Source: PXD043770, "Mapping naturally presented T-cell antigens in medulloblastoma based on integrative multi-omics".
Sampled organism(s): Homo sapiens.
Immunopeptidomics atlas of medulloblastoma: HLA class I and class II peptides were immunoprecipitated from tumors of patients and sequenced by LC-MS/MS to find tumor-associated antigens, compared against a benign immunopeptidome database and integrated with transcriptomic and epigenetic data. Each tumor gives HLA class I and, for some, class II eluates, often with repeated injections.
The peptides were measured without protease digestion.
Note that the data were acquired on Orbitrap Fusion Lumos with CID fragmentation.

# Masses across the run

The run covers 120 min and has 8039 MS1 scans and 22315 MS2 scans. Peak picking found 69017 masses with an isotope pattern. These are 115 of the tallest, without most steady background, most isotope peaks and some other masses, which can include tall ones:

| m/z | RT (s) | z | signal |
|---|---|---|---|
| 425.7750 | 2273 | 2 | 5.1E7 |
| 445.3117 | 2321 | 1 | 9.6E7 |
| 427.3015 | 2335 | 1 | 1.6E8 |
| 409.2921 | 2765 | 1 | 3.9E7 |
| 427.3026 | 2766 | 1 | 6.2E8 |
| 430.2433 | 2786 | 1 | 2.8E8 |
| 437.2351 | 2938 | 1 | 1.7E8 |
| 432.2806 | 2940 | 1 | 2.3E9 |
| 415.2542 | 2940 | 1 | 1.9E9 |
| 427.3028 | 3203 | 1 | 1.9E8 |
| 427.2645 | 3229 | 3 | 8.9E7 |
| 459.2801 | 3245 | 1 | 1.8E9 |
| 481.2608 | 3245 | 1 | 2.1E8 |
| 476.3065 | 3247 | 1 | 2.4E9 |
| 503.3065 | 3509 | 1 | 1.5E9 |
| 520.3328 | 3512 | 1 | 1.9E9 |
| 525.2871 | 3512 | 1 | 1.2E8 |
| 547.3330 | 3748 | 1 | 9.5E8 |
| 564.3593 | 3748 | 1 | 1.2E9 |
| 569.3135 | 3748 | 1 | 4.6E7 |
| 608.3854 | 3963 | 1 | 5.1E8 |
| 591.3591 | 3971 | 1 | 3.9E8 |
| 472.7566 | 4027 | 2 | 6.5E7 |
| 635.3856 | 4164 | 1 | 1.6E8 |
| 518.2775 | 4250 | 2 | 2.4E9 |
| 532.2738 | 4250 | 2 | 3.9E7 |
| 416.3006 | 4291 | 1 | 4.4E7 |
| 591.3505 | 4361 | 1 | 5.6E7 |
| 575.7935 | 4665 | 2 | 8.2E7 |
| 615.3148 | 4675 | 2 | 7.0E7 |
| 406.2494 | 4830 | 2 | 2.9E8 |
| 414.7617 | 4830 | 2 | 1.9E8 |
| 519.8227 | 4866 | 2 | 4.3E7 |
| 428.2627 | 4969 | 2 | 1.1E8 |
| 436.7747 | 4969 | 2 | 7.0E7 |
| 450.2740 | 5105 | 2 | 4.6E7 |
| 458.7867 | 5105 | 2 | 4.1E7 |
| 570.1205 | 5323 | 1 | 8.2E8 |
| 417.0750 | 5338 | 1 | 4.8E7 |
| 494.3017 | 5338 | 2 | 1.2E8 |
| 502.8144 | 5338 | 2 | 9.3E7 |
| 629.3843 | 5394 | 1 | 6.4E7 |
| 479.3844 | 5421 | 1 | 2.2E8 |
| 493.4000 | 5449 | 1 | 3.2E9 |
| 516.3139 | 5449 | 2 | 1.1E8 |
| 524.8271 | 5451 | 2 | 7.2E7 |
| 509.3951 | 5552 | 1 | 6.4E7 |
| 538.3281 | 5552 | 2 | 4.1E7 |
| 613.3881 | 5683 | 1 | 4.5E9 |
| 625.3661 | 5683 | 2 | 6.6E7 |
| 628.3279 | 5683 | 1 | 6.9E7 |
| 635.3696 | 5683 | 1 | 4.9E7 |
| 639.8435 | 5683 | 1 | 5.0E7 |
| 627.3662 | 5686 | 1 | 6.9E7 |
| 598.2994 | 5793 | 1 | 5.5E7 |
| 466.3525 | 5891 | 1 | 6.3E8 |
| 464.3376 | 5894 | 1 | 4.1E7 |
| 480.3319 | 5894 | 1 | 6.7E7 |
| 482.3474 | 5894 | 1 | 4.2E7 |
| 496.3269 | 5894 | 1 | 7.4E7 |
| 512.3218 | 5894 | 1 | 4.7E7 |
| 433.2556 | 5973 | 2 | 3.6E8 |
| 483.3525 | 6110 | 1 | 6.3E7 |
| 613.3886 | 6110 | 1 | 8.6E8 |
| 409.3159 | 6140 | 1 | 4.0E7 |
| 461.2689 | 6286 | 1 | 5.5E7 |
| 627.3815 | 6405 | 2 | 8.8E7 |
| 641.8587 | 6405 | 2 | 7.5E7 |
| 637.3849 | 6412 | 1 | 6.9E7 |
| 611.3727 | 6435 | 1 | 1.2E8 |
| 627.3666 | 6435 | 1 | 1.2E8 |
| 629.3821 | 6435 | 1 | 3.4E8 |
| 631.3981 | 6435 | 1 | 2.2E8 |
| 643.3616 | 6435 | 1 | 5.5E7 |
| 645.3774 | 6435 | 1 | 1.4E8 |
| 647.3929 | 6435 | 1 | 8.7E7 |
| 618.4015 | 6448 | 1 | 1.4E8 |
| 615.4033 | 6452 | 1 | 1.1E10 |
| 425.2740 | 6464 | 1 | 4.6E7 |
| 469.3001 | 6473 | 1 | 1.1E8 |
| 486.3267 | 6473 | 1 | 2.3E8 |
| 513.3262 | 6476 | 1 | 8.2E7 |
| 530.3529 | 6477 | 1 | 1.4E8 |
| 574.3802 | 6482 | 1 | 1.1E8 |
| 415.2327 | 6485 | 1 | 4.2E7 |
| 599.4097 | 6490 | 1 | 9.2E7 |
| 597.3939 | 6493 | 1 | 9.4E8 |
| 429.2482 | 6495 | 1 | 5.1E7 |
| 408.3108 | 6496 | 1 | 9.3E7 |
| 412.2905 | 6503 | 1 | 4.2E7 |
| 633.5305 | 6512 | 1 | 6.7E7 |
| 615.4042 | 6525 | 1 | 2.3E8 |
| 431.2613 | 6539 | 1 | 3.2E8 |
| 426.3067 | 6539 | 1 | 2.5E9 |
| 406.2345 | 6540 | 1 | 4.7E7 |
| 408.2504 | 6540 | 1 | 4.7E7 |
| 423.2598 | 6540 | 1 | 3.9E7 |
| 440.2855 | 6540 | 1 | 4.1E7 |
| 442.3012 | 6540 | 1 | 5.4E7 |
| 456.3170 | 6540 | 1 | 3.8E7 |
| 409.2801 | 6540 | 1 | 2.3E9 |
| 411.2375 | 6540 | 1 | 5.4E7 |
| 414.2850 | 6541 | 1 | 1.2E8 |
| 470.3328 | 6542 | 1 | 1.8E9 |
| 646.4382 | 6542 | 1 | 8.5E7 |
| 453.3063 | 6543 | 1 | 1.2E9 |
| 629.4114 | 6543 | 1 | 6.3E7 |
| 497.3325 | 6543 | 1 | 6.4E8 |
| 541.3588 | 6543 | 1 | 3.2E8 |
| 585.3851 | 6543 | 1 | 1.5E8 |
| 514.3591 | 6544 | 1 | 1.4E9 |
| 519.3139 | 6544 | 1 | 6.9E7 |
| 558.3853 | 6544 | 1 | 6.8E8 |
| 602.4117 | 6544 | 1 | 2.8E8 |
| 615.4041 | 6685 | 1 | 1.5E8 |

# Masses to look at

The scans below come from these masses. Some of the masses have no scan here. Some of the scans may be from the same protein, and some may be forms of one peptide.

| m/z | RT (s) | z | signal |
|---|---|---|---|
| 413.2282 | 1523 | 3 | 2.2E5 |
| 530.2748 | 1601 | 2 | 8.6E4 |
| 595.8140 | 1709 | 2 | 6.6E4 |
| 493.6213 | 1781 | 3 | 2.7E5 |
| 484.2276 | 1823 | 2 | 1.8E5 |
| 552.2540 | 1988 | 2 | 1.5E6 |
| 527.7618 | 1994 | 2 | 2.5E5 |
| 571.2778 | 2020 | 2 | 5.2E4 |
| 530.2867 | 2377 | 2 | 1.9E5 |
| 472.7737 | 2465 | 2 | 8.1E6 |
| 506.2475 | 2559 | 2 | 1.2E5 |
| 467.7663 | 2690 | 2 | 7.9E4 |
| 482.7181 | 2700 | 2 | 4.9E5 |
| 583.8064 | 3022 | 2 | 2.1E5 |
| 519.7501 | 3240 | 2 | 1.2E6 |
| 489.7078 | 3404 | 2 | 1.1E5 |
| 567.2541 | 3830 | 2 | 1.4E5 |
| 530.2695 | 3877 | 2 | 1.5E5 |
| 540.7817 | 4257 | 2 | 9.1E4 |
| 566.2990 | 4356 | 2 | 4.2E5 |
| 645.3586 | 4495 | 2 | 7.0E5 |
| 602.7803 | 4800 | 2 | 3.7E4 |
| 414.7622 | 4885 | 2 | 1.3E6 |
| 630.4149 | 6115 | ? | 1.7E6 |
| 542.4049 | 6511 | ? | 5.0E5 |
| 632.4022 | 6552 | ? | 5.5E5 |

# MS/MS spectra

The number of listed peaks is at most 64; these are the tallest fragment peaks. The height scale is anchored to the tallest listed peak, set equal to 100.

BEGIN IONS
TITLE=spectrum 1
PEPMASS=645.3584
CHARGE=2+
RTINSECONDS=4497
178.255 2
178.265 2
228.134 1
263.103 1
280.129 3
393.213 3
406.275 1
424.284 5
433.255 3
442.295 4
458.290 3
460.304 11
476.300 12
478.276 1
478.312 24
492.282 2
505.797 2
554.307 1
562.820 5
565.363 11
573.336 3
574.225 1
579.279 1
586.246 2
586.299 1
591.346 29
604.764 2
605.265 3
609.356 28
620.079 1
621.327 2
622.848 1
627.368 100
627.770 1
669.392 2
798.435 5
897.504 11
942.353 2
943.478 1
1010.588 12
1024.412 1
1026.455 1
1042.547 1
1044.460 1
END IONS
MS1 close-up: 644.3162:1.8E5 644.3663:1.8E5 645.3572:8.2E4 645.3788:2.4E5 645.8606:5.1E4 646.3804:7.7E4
Candidate sequences:
  AELKNLEVLNF 0.99
Source protein: Ras suppressor protein 1 (RSU1, Q15404)
Peak labels:
  263.10 y2-NH3
  280.13 y2
  393.21 y3
  492.28 y4
  505.80 b9 2+
  554.31 b10-NH3 2+
  562.82 b10 2+
  621.33 y5
  669.39 b6
  798.44 b7
  897.50 b8
  1010.59 b9

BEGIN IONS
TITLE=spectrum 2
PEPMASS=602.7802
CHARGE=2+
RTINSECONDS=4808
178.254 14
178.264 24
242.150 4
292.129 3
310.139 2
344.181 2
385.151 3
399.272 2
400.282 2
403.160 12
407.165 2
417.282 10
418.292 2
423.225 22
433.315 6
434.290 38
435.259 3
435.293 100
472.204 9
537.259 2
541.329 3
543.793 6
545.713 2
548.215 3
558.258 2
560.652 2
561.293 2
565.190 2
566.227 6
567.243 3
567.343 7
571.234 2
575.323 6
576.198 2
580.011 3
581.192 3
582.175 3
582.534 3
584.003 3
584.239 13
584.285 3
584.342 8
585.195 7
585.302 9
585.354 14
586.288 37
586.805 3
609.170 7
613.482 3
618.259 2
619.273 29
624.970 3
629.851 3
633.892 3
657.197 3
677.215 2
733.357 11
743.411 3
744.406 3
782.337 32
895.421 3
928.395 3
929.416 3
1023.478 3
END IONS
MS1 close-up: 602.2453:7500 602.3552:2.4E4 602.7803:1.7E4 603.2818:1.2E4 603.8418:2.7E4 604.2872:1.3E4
Candidate sequences:
  DEQVFYIQY 0.99
Source protein: Mediator of RNA polymerase II transcription subunit 13-like (MED13L, Q71F56)
Peak labels:
  292.13 y2-H2O
  310.14 y2
  423.23 y3
  472.20 b4
  586.29 y4
  619.27 b5
  733.36 y5
  782.34 b6
  895.42 b7
  1023.48 b8

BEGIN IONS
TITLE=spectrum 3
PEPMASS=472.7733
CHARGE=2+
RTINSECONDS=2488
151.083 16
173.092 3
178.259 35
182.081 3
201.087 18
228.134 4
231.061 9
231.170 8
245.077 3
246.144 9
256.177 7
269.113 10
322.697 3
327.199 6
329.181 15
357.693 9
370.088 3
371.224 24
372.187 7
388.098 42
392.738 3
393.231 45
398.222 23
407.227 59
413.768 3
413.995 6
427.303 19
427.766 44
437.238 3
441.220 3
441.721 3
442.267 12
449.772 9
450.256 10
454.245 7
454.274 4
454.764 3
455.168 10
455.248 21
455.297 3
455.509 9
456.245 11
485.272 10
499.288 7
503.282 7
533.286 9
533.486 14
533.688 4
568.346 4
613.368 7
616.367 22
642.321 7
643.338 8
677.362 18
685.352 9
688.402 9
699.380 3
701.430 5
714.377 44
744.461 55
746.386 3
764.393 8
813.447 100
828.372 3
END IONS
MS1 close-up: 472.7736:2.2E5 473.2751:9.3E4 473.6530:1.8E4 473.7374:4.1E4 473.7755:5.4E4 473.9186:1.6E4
Candidate sequences:
  AEKLGGSAVI 0.99
Source protein: Cofilin-1 (CFL1, P23528)
Peak labels:
  173.09 a2
  201.09 b2
  228.13 internal-LGG
  231.17 y2
  329.18 b3
  357.69 b8 2+
  398.22 b9-H2O 2+
  407.23 b9 2+
  442.27 b4
  485.27 y6-H2O
  499.29 b5
  503.28 y6
  616.37 y7
  643.34 b7
  714.38 b8
  744.46 y8
  813.45 b9

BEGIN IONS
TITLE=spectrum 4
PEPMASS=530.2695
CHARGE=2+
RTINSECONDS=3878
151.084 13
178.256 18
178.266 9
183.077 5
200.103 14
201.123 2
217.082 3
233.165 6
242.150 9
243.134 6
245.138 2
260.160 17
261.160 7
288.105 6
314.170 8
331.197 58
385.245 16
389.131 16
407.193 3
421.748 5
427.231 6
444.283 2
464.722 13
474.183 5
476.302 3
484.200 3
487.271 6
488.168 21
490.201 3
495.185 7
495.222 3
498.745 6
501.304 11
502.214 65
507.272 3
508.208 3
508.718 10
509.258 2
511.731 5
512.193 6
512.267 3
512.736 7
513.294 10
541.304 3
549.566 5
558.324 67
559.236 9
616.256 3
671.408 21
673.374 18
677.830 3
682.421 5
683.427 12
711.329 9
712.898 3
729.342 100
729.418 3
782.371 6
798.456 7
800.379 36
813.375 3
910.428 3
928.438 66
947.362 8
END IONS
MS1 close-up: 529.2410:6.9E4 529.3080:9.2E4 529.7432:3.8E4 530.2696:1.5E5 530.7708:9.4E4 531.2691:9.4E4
Candidate sequences:
  SEGDIGGIAQI 0.99
Source protein: Dual specificity protein phosphatase 14 (DUSP14, O95147)
Peak labels:
  200.10 internal-AQ
  217.08 b2
  242.15 y2-H2O
  243.13 y2-NH3
  260.16 y2
  314.17 y3-NH3
  331.20 y3
  389.13 b4
  444.28 y4
  484.20 b5-H2O
  501.30 y5
  502.21 b5
  558.32 y6
  559.24 b6
  616.26 b7
  671.41 y7
  711.33 b8-H2O
  729.34 b8
  782.37 b9-H2O
  800.38 b9
  910.43 b10-H2O
  928.44 b10

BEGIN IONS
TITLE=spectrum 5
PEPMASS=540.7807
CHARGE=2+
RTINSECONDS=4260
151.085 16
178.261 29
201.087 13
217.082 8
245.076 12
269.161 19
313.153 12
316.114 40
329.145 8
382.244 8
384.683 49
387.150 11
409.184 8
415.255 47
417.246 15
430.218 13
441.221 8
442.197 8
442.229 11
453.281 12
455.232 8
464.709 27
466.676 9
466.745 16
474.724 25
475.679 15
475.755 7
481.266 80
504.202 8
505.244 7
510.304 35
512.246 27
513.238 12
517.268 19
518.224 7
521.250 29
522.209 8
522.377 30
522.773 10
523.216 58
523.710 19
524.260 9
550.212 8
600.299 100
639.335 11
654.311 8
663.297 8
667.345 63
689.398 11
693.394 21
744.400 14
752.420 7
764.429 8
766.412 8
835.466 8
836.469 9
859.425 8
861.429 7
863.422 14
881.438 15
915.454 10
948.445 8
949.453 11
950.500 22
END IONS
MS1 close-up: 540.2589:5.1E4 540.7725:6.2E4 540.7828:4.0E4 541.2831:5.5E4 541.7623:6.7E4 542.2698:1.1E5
Candidate sequences:
  AEQLGTFTTL 0.99
Source protein: Serine/threonine-protein phosphatase 2A 65 kDa regulatory subunit A alpha isoform (PPP2R1A, P30153)
Peak labels:
  201.09 b2
  329.15 b3
  442.23 b4
  481.27 y4
  600.30 b6
  639.34 y6
  752.42 y7

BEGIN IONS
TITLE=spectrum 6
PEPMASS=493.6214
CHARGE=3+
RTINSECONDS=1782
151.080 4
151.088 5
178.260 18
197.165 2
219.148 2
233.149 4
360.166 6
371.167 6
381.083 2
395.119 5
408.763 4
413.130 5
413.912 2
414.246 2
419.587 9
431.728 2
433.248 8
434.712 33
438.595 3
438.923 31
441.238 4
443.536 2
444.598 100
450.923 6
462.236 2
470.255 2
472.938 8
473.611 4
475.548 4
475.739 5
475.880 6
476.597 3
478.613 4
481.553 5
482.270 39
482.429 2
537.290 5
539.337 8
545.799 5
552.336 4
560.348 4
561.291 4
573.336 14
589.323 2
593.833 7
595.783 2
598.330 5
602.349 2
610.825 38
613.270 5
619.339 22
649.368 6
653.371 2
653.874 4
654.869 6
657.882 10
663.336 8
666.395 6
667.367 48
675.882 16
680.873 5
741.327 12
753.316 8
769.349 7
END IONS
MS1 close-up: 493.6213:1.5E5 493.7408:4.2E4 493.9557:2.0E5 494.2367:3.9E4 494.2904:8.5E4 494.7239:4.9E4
Candidate sequences:
  KIVYRRFRHGF 0.90
Source protein: Large ribosomal subunit protein eL37 (RPL37, P61927)
Peak labels:
  360.17 y3
  408.76 b6 2+
  441.24 internal-FRH
  450.92 y10 3+
  560.35 b8 2+
  561.29 y8-NH3 2+
  610.83 y9-NH3 2+
  619.34 y9 2+
  663.34 y5
  667.37 y10-NH3 2+
  675.88 y10 2+

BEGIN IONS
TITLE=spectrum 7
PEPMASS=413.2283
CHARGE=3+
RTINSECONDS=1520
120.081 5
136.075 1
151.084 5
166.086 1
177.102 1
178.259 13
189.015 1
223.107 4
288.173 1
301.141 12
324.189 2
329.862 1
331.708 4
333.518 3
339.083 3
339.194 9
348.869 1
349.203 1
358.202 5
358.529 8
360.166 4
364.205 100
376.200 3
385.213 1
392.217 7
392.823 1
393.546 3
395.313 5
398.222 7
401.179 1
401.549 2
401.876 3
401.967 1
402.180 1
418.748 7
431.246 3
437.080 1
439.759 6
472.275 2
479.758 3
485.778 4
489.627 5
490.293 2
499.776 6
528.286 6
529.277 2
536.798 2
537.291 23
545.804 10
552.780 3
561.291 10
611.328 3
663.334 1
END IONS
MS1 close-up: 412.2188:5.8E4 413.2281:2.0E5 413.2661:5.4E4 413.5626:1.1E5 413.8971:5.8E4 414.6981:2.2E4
Compared with scan 6, the neutral mass is about 241.18 Da lighter. Shared peaks include scan 6's y3 and y5. Shifted by that mass, divided by the ion's charge: that scan's b6 2+ to 288.17 (b4 2+ here), b8 2+ to 439.76 (b6 2+ here).
Candidate sequences:
  VYRRFRHGF 0.99
Source protein: Large ribosomal subunit protein eL37 (RPL37, P61927)
Peak labels:
  120.08 imm F
  136.08 imm Y
  166.09 y1
  223.11 y2
  288.17 b4 2+
  360.17 y3
  431.25 b6-NH3 2+
  439.76 b6 2+
  479.76 y7-NH3 2+
  499.78 b7-NH3 2+
  528.29 b8-NH3 2+
  536.80 b8 2+
  561.29 y8-NH3 2+
  663.33 y5

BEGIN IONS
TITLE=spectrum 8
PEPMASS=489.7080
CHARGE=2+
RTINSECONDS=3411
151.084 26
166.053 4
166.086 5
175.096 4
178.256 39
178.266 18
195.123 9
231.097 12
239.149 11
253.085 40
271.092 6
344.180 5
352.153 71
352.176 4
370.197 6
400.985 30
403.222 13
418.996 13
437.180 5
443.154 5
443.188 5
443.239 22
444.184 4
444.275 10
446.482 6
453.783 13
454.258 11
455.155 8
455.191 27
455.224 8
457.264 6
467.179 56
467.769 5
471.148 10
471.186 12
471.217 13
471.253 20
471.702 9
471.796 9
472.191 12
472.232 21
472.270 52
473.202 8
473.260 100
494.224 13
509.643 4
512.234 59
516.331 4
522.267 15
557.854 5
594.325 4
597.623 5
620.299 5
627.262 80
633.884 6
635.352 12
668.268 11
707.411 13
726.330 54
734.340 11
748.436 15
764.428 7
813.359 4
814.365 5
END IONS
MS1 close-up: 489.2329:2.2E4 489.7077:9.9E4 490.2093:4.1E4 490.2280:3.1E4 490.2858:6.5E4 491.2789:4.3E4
Candidate sequences:
  DEGPLDVSM[Oxidation] 0.95
Source protein: Coiled-coil domain-containing protein 92 (CCDC92, Q53HC0)
Peak labels:
  166.05 y1
  253.09 y2
  352.15 y3
  467.18 y4
  494.22 b5-H2O
  512.23 b5
  627.26 b6
  726.33 b7
  734.34 y7
  813.36 b8
  814.37 b8 isotope

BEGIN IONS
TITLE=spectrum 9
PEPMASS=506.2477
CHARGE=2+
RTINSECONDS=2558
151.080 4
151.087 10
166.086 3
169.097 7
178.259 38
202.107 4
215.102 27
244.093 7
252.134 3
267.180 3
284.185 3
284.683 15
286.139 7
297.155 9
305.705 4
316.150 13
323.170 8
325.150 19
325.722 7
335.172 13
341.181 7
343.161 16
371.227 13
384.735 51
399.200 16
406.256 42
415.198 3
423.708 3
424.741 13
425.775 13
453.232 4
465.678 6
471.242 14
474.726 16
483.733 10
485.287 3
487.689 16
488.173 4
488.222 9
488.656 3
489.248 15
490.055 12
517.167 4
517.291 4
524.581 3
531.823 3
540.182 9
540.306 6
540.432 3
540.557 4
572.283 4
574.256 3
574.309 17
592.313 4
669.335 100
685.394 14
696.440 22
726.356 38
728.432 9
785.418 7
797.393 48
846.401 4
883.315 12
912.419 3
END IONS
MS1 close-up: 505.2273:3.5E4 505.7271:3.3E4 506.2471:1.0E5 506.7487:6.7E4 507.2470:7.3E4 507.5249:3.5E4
Candidate sequences:
  VDAGPPTHAF 0.99
Source protein: E3 ubiquitin-protein ligase pellino homolog 1 (PELI1, Q96FA3) (or a close relative)
Peak labels:
  166.09 y1
  215.10 b2
  244.09 internal-DAG
  252.13 internal-GPP
  286.14 b3
  323.17 internal-AGPP
  325.15 b4-H2O
  335.17 y6 2+
  343.16 b4
  399.20 y8 2+
  423.71 b9 2+
  572.28 y5
  669.34 y6
  726.36 y7
  797.39 y8
  912.42 y9

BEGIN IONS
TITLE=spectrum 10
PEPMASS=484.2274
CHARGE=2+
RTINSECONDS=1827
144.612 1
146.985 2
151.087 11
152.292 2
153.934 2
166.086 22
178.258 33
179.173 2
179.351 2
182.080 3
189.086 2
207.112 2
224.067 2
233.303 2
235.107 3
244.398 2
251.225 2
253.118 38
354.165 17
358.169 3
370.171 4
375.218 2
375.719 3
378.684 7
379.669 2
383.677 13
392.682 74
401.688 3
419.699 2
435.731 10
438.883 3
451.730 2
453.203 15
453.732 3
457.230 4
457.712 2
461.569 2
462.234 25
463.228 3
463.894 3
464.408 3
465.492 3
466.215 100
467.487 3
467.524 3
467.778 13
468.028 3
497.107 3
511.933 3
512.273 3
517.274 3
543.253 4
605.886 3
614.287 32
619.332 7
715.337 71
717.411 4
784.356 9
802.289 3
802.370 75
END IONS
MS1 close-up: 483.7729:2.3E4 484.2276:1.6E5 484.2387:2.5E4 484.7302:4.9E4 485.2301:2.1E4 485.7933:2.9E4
Candidate sequences:
  READAATSF 0.98
Source protein: Ankyrin-1 (ANK1, P16157)
Peak labels:
  166.09 y1
  189.09 internal-TS
  235.11 y2-H2O
  253.12 y2
  354.17 y3
  358.17 b7 2+
  392.68 b8-H2O 2+
  401.69 b8 2+
  543.25 b5
  614.29 b6
  715.34 b7
  784.36 b8-H2O
  802.37 b8

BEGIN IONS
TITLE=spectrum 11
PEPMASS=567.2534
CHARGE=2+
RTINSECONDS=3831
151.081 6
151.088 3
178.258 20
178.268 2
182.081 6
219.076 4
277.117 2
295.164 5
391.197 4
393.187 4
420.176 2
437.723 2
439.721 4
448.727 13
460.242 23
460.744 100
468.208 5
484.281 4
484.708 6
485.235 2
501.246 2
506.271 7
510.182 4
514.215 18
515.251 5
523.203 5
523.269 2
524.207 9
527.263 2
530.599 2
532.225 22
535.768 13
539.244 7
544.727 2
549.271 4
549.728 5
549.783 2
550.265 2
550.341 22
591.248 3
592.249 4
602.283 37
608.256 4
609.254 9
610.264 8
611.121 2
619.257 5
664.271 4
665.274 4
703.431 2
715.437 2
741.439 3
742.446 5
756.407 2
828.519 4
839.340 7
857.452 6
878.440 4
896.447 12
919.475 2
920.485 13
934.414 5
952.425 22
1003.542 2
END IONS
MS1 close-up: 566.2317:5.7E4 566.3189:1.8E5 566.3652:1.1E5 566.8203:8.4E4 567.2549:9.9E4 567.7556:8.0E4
Candidate sequences:
  DETSVSGYIY 0.90
Source protein: Regulator of nonsense transcripts 1 (UPF1, Q92900)
Peak labels:
  182.08 y1
  295.16 y2
  514.22 b5-H2O
  515.25 y4
  532.23 b5
  602.28 y5
  619.26 b6
  839.34 b8
  934.41 b9-H2O
  952.43 b9

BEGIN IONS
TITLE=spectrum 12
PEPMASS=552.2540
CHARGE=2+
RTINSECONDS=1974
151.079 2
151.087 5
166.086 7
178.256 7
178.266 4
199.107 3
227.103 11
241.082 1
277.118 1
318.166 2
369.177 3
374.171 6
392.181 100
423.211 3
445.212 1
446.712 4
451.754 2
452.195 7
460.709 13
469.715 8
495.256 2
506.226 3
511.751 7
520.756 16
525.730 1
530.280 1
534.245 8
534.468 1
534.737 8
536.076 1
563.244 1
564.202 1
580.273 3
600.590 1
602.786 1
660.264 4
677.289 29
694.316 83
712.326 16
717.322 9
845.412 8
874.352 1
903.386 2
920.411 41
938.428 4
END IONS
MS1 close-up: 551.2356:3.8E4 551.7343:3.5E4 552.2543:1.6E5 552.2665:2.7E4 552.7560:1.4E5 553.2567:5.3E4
Candidate sequences:
  EEKPNNPEF 0.99
Source protein: Interferon-induced protein with tetratricopeptide repeats 3 (IFIT3, O14879)
Peak labels:
  166.09 y1
  199.11 internal-PE-CO
  227.10 internal-PE
  241.08 b2-H2O
  277.12 y2-H2O
  369.18 b3-H2O
  374.17 y3-H2O
  392.18 y3
  423.21 y7 2+
  460.71 b8-H2O 2+
  469.72 b8 2+
  506.23 y4
  580.27 b5-H2O
  694.32 b6-H2O
  712.33 b6
  717.32 y6
  845.41 y7
  920.41 b8-H2O
  938.43 b8

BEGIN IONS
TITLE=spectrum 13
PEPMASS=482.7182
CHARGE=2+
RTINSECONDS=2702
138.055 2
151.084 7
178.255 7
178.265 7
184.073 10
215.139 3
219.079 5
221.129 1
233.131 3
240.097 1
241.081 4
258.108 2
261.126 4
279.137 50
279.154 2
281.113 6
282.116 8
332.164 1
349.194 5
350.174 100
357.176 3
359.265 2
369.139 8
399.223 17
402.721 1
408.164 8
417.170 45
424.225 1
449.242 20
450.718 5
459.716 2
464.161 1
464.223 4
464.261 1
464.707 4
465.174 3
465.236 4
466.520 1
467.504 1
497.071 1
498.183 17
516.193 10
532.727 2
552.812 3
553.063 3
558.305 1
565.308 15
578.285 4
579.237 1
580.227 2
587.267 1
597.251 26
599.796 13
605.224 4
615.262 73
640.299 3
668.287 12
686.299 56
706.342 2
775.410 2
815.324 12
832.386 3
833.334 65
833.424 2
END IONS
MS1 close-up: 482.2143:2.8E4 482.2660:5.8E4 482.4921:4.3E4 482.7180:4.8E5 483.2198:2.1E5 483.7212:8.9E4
Candidate sequences:
  EEQEVAM[Oxidation]L 0.99
Source protein: Interferon-induced transmembrane protein 2 (IFITM2, Q01629)
Peak labels:
  215.14 y2-CH4SO
  219.08 internal-AM[Oxidation]
  240.10 internal-EQ-H2O
  241.08 b2-H2O
  258.11 internal-EQ
  261.13 y2-H2O
  279.14 y2
  332.16 y3-H2O
  350.17 y3
  357.18 internal-QEV
  369.14 b3-H2O
  449.24 y4
  450.72 precursor-CH4SO 2+
  498.18 b4-H2O
  516.19 b4
  578.29 y5
  587.27 a5
  597.25 b5-H2O
  615.26 b5
  668.29 b6-H2O
  686.30 b6
  706.34 y6
  815.32 b7-H2O
  833.33 b7

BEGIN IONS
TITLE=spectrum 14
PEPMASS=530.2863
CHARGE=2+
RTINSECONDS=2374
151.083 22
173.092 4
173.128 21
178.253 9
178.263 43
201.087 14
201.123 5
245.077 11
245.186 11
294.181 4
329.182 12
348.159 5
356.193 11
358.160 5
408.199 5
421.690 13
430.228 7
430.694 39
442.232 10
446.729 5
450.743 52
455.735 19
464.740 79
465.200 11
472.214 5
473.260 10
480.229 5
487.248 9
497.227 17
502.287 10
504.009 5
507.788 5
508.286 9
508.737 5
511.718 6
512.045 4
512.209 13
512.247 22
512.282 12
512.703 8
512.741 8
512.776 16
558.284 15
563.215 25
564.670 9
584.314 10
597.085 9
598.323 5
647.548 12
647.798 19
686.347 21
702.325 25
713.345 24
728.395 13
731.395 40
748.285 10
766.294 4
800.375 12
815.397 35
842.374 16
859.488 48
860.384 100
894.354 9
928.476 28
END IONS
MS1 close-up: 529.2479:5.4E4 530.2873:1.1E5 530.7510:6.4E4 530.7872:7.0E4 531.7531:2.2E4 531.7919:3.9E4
Candidate sequences:
  AEKTGAQELL 0.99
Source protein: Gelsolin (GSN, P06396)
Peak labels:
  173.09 a2
  201.09 b2
  245.19 y2
  329.18 b3
  408.20 b8 2+
  430.23 b4
  442.23 internal-AQEL
  455.74 b9-H2O 2+
  464.74 b9 2+
  487.25 b5
  502.29 y4
  558.28 b6
  686.35 b7
  731.40 y7
  815.40 b8
  859.49 y8
  928.48 b9

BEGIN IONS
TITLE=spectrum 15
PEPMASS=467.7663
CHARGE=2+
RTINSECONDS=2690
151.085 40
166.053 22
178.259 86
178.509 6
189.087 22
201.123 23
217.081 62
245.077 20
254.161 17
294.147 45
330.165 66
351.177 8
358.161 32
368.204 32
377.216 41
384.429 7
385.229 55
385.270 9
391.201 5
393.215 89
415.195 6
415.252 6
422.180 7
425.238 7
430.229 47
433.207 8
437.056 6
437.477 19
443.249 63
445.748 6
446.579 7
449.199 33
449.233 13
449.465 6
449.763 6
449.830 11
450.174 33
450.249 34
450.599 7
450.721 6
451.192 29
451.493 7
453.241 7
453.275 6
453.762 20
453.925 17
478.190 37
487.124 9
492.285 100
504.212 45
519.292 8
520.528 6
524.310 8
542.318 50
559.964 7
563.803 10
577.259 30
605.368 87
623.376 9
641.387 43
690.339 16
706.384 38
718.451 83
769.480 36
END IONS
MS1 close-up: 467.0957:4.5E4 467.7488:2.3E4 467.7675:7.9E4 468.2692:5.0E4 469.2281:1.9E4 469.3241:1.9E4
Candidate sequences:
  SELLVVKM[Oxidation] 0.99
Source protein: Obscurin-like protein 1 (OBSL1, O75147)
Peak labels:
  166.05 y1
  189.09 a2
  217.08 b2
  294.15 y2
  330.17 b3
  393.22 y3
  415.25 a4
  425.24 b4-H2O
  443.25 b4
  492.29 y4
  524.31 b5-H2O
  542.32 b5
  605.37 y5
  623.38 b6-H2O
  641.39 b6
  718.45 y6
  769.48 b7

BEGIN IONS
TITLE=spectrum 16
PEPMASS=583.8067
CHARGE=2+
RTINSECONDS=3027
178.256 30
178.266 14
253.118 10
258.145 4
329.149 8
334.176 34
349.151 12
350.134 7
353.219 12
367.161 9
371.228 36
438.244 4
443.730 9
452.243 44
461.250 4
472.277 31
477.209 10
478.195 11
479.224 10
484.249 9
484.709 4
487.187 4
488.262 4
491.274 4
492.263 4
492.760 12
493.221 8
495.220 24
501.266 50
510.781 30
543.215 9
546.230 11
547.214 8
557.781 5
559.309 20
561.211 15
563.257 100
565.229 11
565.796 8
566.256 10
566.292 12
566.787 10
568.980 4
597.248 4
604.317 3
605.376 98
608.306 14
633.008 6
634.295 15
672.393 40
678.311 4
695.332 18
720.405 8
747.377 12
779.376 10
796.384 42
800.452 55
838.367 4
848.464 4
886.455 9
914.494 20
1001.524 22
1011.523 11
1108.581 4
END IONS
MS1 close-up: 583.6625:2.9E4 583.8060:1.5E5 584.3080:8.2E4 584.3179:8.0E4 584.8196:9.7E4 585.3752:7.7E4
Candidate sequences:
  KEITSLQNSF 0.99
Source protein: Sarcolemmal membrane-associated protein (SLMAP, Q14BN4)
Peak labels:
  253.12 y2
  258.15 b2
  349.15 y3-H2O
  350.13 y3-NH3
  353.22 b3-H2O
  367.16 y3
  371.23 b3
  472.28 b4
  477.21 y4-H2O
  478.20 y4-NH3
  492.26 b9-H2O 2+
  495.22 y4
  501.27 b9 2+
  559.31 b5
  608.31 y5
  672.39 b6
  678.31 y6-NH3
  695.33 y6
  796.38 y7
  800.45 b7
  914.49 b8
  1001.52 b9

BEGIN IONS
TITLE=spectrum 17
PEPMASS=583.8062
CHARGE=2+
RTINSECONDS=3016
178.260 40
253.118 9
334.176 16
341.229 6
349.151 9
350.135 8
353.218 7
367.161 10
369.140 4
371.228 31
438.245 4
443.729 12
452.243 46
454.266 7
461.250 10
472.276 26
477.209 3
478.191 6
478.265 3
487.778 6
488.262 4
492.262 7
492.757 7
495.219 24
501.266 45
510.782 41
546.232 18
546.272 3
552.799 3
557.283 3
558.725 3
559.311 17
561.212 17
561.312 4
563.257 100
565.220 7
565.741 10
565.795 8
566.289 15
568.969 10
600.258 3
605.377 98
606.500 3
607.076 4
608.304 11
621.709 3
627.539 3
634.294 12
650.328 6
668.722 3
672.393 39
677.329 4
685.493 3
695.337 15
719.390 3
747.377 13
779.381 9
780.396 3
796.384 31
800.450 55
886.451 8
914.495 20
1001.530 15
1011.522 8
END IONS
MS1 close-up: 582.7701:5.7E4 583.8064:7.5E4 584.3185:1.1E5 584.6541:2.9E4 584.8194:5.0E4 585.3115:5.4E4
The same precursor as scan 16 and at about the same time. Recurring here: that scan's b9, b9 2+, y2, y3, y4, y5, y6 and y7.
Candidate sequences:
  KEITSLQNSF 0.99
Source protein: Sarcolemmal membrane-associated protein (SLMAP, Q14BN4)
Peak labels:
  253.12 y2
  349.15 y3-H2O
  350.14 y3-NH3
  353.22 b3-H2O
  367.16 y3
  371.23 b3
  454.27 b4-H2O
  472.28 b4
  477.21 y4-H2O
  478.19 y4-NH3
  492.26 b9-H2O 2+
  492.76 b9-NH3 2+
  495.22 y4
  501.27 b9 2+
  559.31 b5
  608.30 y5
  672.39 b6
  677.33 y6-H2O
  695.34 y6
  796.38 y7
  800.45 b7
  914.50 b8
  1001.53 b9

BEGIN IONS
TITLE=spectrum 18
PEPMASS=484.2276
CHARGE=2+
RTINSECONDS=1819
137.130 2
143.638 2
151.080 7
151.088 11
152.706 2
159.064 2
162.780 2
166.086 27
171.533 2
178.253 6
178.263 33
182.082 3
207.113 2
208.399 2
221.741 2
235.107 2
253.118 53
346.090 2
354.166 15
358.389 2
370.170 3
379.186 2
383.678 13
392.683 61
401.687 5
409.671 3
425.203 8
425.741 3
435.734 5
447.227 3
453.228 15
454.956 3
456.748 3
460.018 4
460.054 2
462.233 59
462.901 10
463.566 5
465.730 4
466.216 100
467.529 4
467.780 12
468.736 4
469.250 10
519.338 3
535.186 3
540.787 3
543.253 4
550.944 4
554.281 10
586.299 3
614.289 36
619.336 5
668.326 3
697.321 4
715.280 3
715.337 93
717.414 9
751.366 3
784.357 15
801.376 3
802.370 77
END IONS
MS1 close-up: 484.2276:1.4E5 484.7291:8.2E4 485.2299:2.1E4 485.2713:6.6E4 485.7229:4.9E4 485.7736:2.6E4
The same precursor as scan 10 and at about the same time. The peaks in common include scan 10's b5, b6, b7, b8, b8 2+, y1, y2 and y3.
Candidate sequences:
  READAATSF 0.99
Source protein: Ankyrin-1 (ANK1, P16157)
Peak labels:
  166.09 y1
  235.11 y2-H2O
  253.12 y2
  354.17 y3
  392.68 b8-H2O 2+
  401.69 b8 2+
  425.20 y4
  543.25 b5
  586.30 a6
  614.29 b6
  697.32 b7-H2O
  715.34 b7
  784.36 b8-H2O
  802.37 b8

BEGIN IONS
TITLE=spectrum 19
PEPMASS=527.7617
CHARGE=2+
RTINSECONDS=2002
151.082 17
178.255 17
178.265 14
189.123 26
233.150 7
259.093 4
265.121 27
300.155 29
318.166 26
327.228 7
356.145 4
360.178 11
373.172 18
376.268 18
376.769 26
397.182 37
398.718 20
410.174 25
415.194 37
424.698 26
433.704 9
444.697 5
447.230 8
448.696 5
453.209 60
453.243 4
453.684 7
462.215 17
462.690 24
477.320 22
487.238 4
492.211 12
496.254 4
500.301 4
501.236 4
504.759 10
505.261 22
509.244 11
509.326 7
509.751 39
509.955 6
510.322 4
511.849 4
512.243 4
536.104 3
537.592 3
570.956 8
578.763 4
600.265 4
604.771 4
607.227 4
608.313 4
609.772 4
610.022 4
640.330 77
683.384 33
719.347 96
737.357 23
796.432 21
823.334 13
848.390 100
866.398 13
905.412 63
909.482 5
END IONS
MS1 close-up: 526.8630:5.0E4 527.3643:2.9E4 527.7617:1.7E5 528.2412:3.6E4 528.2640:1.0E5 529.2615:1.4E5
Candidate sequences:
  EERPPQEGL 0.99
Source protein: Transcription elongation factor A protein-like 1 (TCEAL1, Q15170)
Peak labels:
  189.12 y2
  259.09 b2
  300.16 y3-H2O
  318.17 y3
  360.18 b6-H2O 2+
  397.18 b3-H2O
  398.72 y7 2+
  415.19 b3
  424.70 b7-H2O 2+
  433.70 b7 2+
  453.21 b8-H2O 2+
  462.22 b8 2+
  512.24 b4
  640.33 y6
  719.35 b6-H2O
  737.36 b6
  796.43 y7
  848.39 b7-H2O
  866.40 b7
  905.41 b8-H2O

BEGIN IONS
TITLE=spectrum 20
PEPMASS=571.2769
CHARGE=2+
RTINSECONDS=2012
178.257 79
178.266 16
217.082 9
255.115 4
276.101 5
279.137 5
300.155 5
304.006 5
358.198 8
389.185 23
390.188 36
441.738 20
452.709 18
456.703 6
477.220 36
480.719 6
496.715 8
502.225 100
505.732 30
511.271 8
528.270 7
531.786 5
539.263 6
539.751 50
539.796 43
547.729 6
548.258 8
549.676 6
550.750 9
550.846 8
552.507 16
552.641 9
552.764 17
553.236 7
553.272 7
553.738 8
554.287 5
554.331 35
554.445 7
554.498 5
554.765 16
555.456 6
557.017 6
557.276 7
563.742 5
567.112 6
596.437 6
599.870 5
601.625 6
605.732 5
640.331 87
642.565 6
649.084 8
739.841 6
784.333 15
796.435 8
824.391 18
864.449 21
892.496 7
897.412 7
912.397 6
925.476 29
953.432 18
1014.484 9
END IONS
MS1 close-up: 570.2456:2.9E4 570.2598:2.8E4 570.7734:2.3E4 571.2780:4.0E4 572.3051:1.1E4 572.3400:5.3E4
Compared with scan 19, this peptide measures about 87.03 Da heavier. Recurring here: scan 19's y6 and y7. Shifted by that mass, divided by the ion's charge: scan 19's b3 to 502.23 (b4 here), b6 to 824.39 (b7 here), b7 to 953.43 (b8 here), b7 2+ to 477.22 (b8 2+ here), b8 2+ to 505.73 (b9 2+ here).
Candidate sequences:
  SEERPPQEGL 0.99
Source protein: Transcription elongation factor A protein-like 1 (TCEAL1, Q15170)
Peak labels:
  217.08 b2
  300.16 y3-H2O
  477.22 b8 2+
  502.23 b4
  505.73 b9 2+
  640.33 y6
  796.44 y7
  824.39 b7
  925.48 y8
  953.43 b8

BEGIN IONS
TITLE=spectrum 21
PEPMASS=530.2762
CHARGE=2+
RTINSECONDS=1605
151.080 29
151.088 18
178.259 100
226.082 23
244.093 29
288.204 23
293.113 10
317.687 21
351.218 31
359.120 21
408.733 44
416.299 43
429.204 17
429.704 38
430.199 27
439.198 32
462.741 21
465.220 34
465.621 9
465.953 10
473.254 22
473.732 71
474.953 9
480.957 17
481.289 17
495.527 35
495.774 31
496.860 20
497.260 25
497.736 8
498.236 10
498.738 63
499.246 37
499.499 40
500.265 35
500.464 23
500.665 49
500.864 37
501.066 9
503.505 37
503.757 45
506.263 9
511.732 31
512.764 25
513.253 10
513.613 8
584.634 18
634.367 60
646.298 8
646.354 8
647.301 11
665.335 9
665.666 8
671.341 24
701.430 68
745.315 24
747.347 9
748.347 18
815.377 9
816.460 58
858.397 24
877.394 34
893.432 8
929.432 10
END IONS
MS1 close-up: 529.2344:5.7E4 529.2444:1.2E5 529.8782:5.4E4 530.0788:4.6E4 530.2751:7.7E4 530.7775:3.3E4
Candidate sequences:
  NEDGDIKRI 0.90
Source protein: SUMO-activating enzyme subunit 2 (UBA2, Q9UBT2)
Peak labels:
  226.08 b2-H2O
  244.09 b2
  288.20 y2
  351.22 y6 2+
  359.12 b3
  408.73 y7 2+
  416.30 y3
  473.25 y8 2+
  701.43 y6
  816.46 y7

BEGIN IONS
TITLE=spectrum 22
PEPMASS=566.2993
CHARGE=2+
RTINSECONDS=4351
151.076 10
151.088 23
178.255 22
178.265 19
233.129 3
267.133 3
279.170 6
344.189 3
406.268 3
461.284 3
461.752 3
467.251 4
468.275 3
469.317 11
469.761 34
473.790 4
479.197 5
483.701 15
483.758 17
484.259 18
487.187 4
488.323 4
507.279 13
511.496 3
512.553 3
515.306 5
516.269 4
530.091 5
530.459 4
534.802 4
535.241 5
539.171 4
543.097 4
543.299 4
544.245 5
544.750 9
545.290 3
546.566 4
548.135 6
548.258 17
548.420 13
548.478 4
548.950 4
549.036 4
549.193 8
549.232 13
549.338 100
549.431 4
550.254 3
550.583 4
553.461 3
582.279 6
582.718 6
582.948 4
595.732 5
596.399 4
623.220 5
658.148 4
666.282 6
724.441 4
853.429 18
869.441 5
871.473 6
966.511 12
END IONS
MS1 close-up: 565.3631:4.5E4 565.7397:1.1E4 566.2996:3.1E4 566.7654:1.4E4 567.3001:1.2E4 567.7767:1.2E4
Candidate sequences:
  PYM[Oxidation]AKFVIF 0.90
Source protein: Ankyrin-1 (ANK1, P16157)
Peak labels:
  233.13 a2
  279.17 y2
  479.20 b4
  483.76 b8 2+
  484.26 b8 2+ isotope
  724.44 y6
  853.43 b7
  871.47 y7
  966.51 b8

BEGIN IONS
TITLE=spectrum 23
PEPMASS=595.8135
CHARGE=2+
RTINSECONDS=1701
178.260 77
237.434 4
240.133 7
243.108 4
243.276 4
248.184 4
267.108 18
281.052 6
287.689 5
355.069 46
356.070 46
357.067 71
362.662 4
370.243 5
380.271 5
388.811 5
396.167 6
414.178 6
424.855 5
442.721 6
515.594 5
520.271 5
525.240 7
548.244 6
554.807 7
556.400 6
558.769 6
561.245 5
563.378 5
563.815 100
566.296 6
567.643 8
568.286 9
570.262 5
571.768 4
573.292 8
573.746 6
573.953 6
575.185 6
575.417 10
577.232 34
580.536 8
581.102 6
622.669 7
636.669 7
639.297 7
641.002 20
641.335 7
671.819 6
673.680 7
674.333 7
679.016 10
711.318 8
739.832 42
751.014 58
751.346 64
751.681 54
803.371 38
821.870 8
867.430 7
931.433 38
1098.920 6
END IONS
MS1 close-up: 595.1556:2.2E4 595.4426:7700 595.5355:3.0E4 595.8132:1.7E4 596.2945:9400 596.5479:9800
Candidate sequences:
  REQM[Oxidation]LEQKL 0.85
Source protein: Sarcolemmal membrane-associated protein (SLMAP, Q14BN4)
Peak labels:
  370.24 y3-H2O
  561.25 b4
  563.82 precursor-CH4SO 2+
  674.33 b5
  803.37 b6
  867.43 b7-CH4SO
  931.43 b7

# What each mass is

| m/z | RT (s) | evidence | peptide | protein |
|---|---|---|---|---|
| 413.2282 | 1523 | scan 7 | VYRRFRHGF | RPL37 |
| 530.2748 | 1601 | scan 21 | NEDGDIKRI | UBA2 |
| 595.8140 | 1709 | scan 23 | REQM[Oxidation]LEQKL | SLMAP |
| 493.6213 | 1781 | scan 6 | KIVYRRFRHGF | RPL37 |
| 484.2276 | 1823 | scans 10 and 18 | READAATSF | ANK1 |
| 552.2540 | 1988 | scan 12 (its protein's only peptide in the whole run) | EEKPNNPEF | IFIT3 (rests on one peptide) |
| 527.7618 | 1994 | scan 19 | EERPPQEGL | TCEAL1 |
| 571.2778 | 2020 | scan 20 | SEERPPQEGL | TCEAL1 |
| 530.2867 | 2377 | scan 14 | AEKTGAQELL | GSN |
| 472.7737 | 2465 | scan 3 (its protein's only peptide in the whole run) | AEKLGGSAVI | CFL1 (rests on one peptide) |
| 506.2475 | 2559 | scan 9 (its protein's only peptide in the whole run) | VDAGPPTHAF | PELI1 (or a close relative) (rests on one peptide) |
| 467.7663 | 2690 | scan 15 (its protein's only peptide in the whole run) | SELLVVKM[Oxidation] | OBSL1 (rests on one peptide) |
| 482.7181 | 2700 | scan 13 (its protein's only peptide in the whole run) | EEQEVAM[Oxidation]L | IFITM2 (rests on one peptide) |
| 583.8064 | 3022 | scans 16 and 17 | KEITSLQNSF | SLMAP |
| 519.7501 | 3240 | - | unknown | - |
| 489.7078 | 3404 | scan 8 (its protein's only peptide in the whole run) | DEGPLDVSM[Oxidation] | CCDC92 (rests on one peptide) |
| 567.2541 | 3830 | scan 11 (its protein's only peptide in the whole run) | DETSVSGYIY | UPF1 (rests on one peptide) |
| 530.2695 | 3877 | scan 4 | SEGDIGGIAQI | DUSP14 |
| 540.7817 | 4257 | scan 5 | AEQLGTFTTL | PPP2R1A |
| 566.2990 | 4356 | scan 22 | PYM[Oxidation]AKFVIF | ANK1 |
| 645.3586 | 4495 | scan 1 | AELKNLEVLNF | RSU1 |
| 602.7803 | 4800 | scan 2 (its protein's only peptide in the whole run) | DEQVFYIQY | MED13L (rests on one peptide) |
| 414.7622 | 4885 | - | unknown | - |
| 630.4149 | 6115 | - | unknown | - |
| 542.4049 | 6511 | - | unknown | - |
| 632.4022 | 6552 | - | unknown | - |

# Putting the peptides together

- Scans 6 and 7: 2 peptides of Large ribosomal subunit protein eL37 (RPL37, P61927). These scans cover residues 68-78 of its 97 residues.
- Scans 10, 18 and 22: 2 peptides of Ankyrin-1 (ANK1, P16157). These scans cover residues 8-16 and 1237-1245 of its 1881 residues.
- Scans 16, 17 and 23: 2 peptides of Sarcolemmal membrane-associated protein (SLMAP, Q14BN4). These scans cover residues 178-186 and 628-637 of its 828 residues.
- Scans 19 and 20: 2 peptides of Transcription elongation factor A protein-like 1 (TCEAL1, Q15170). These scans cover residues 64-73 of its 159 residues.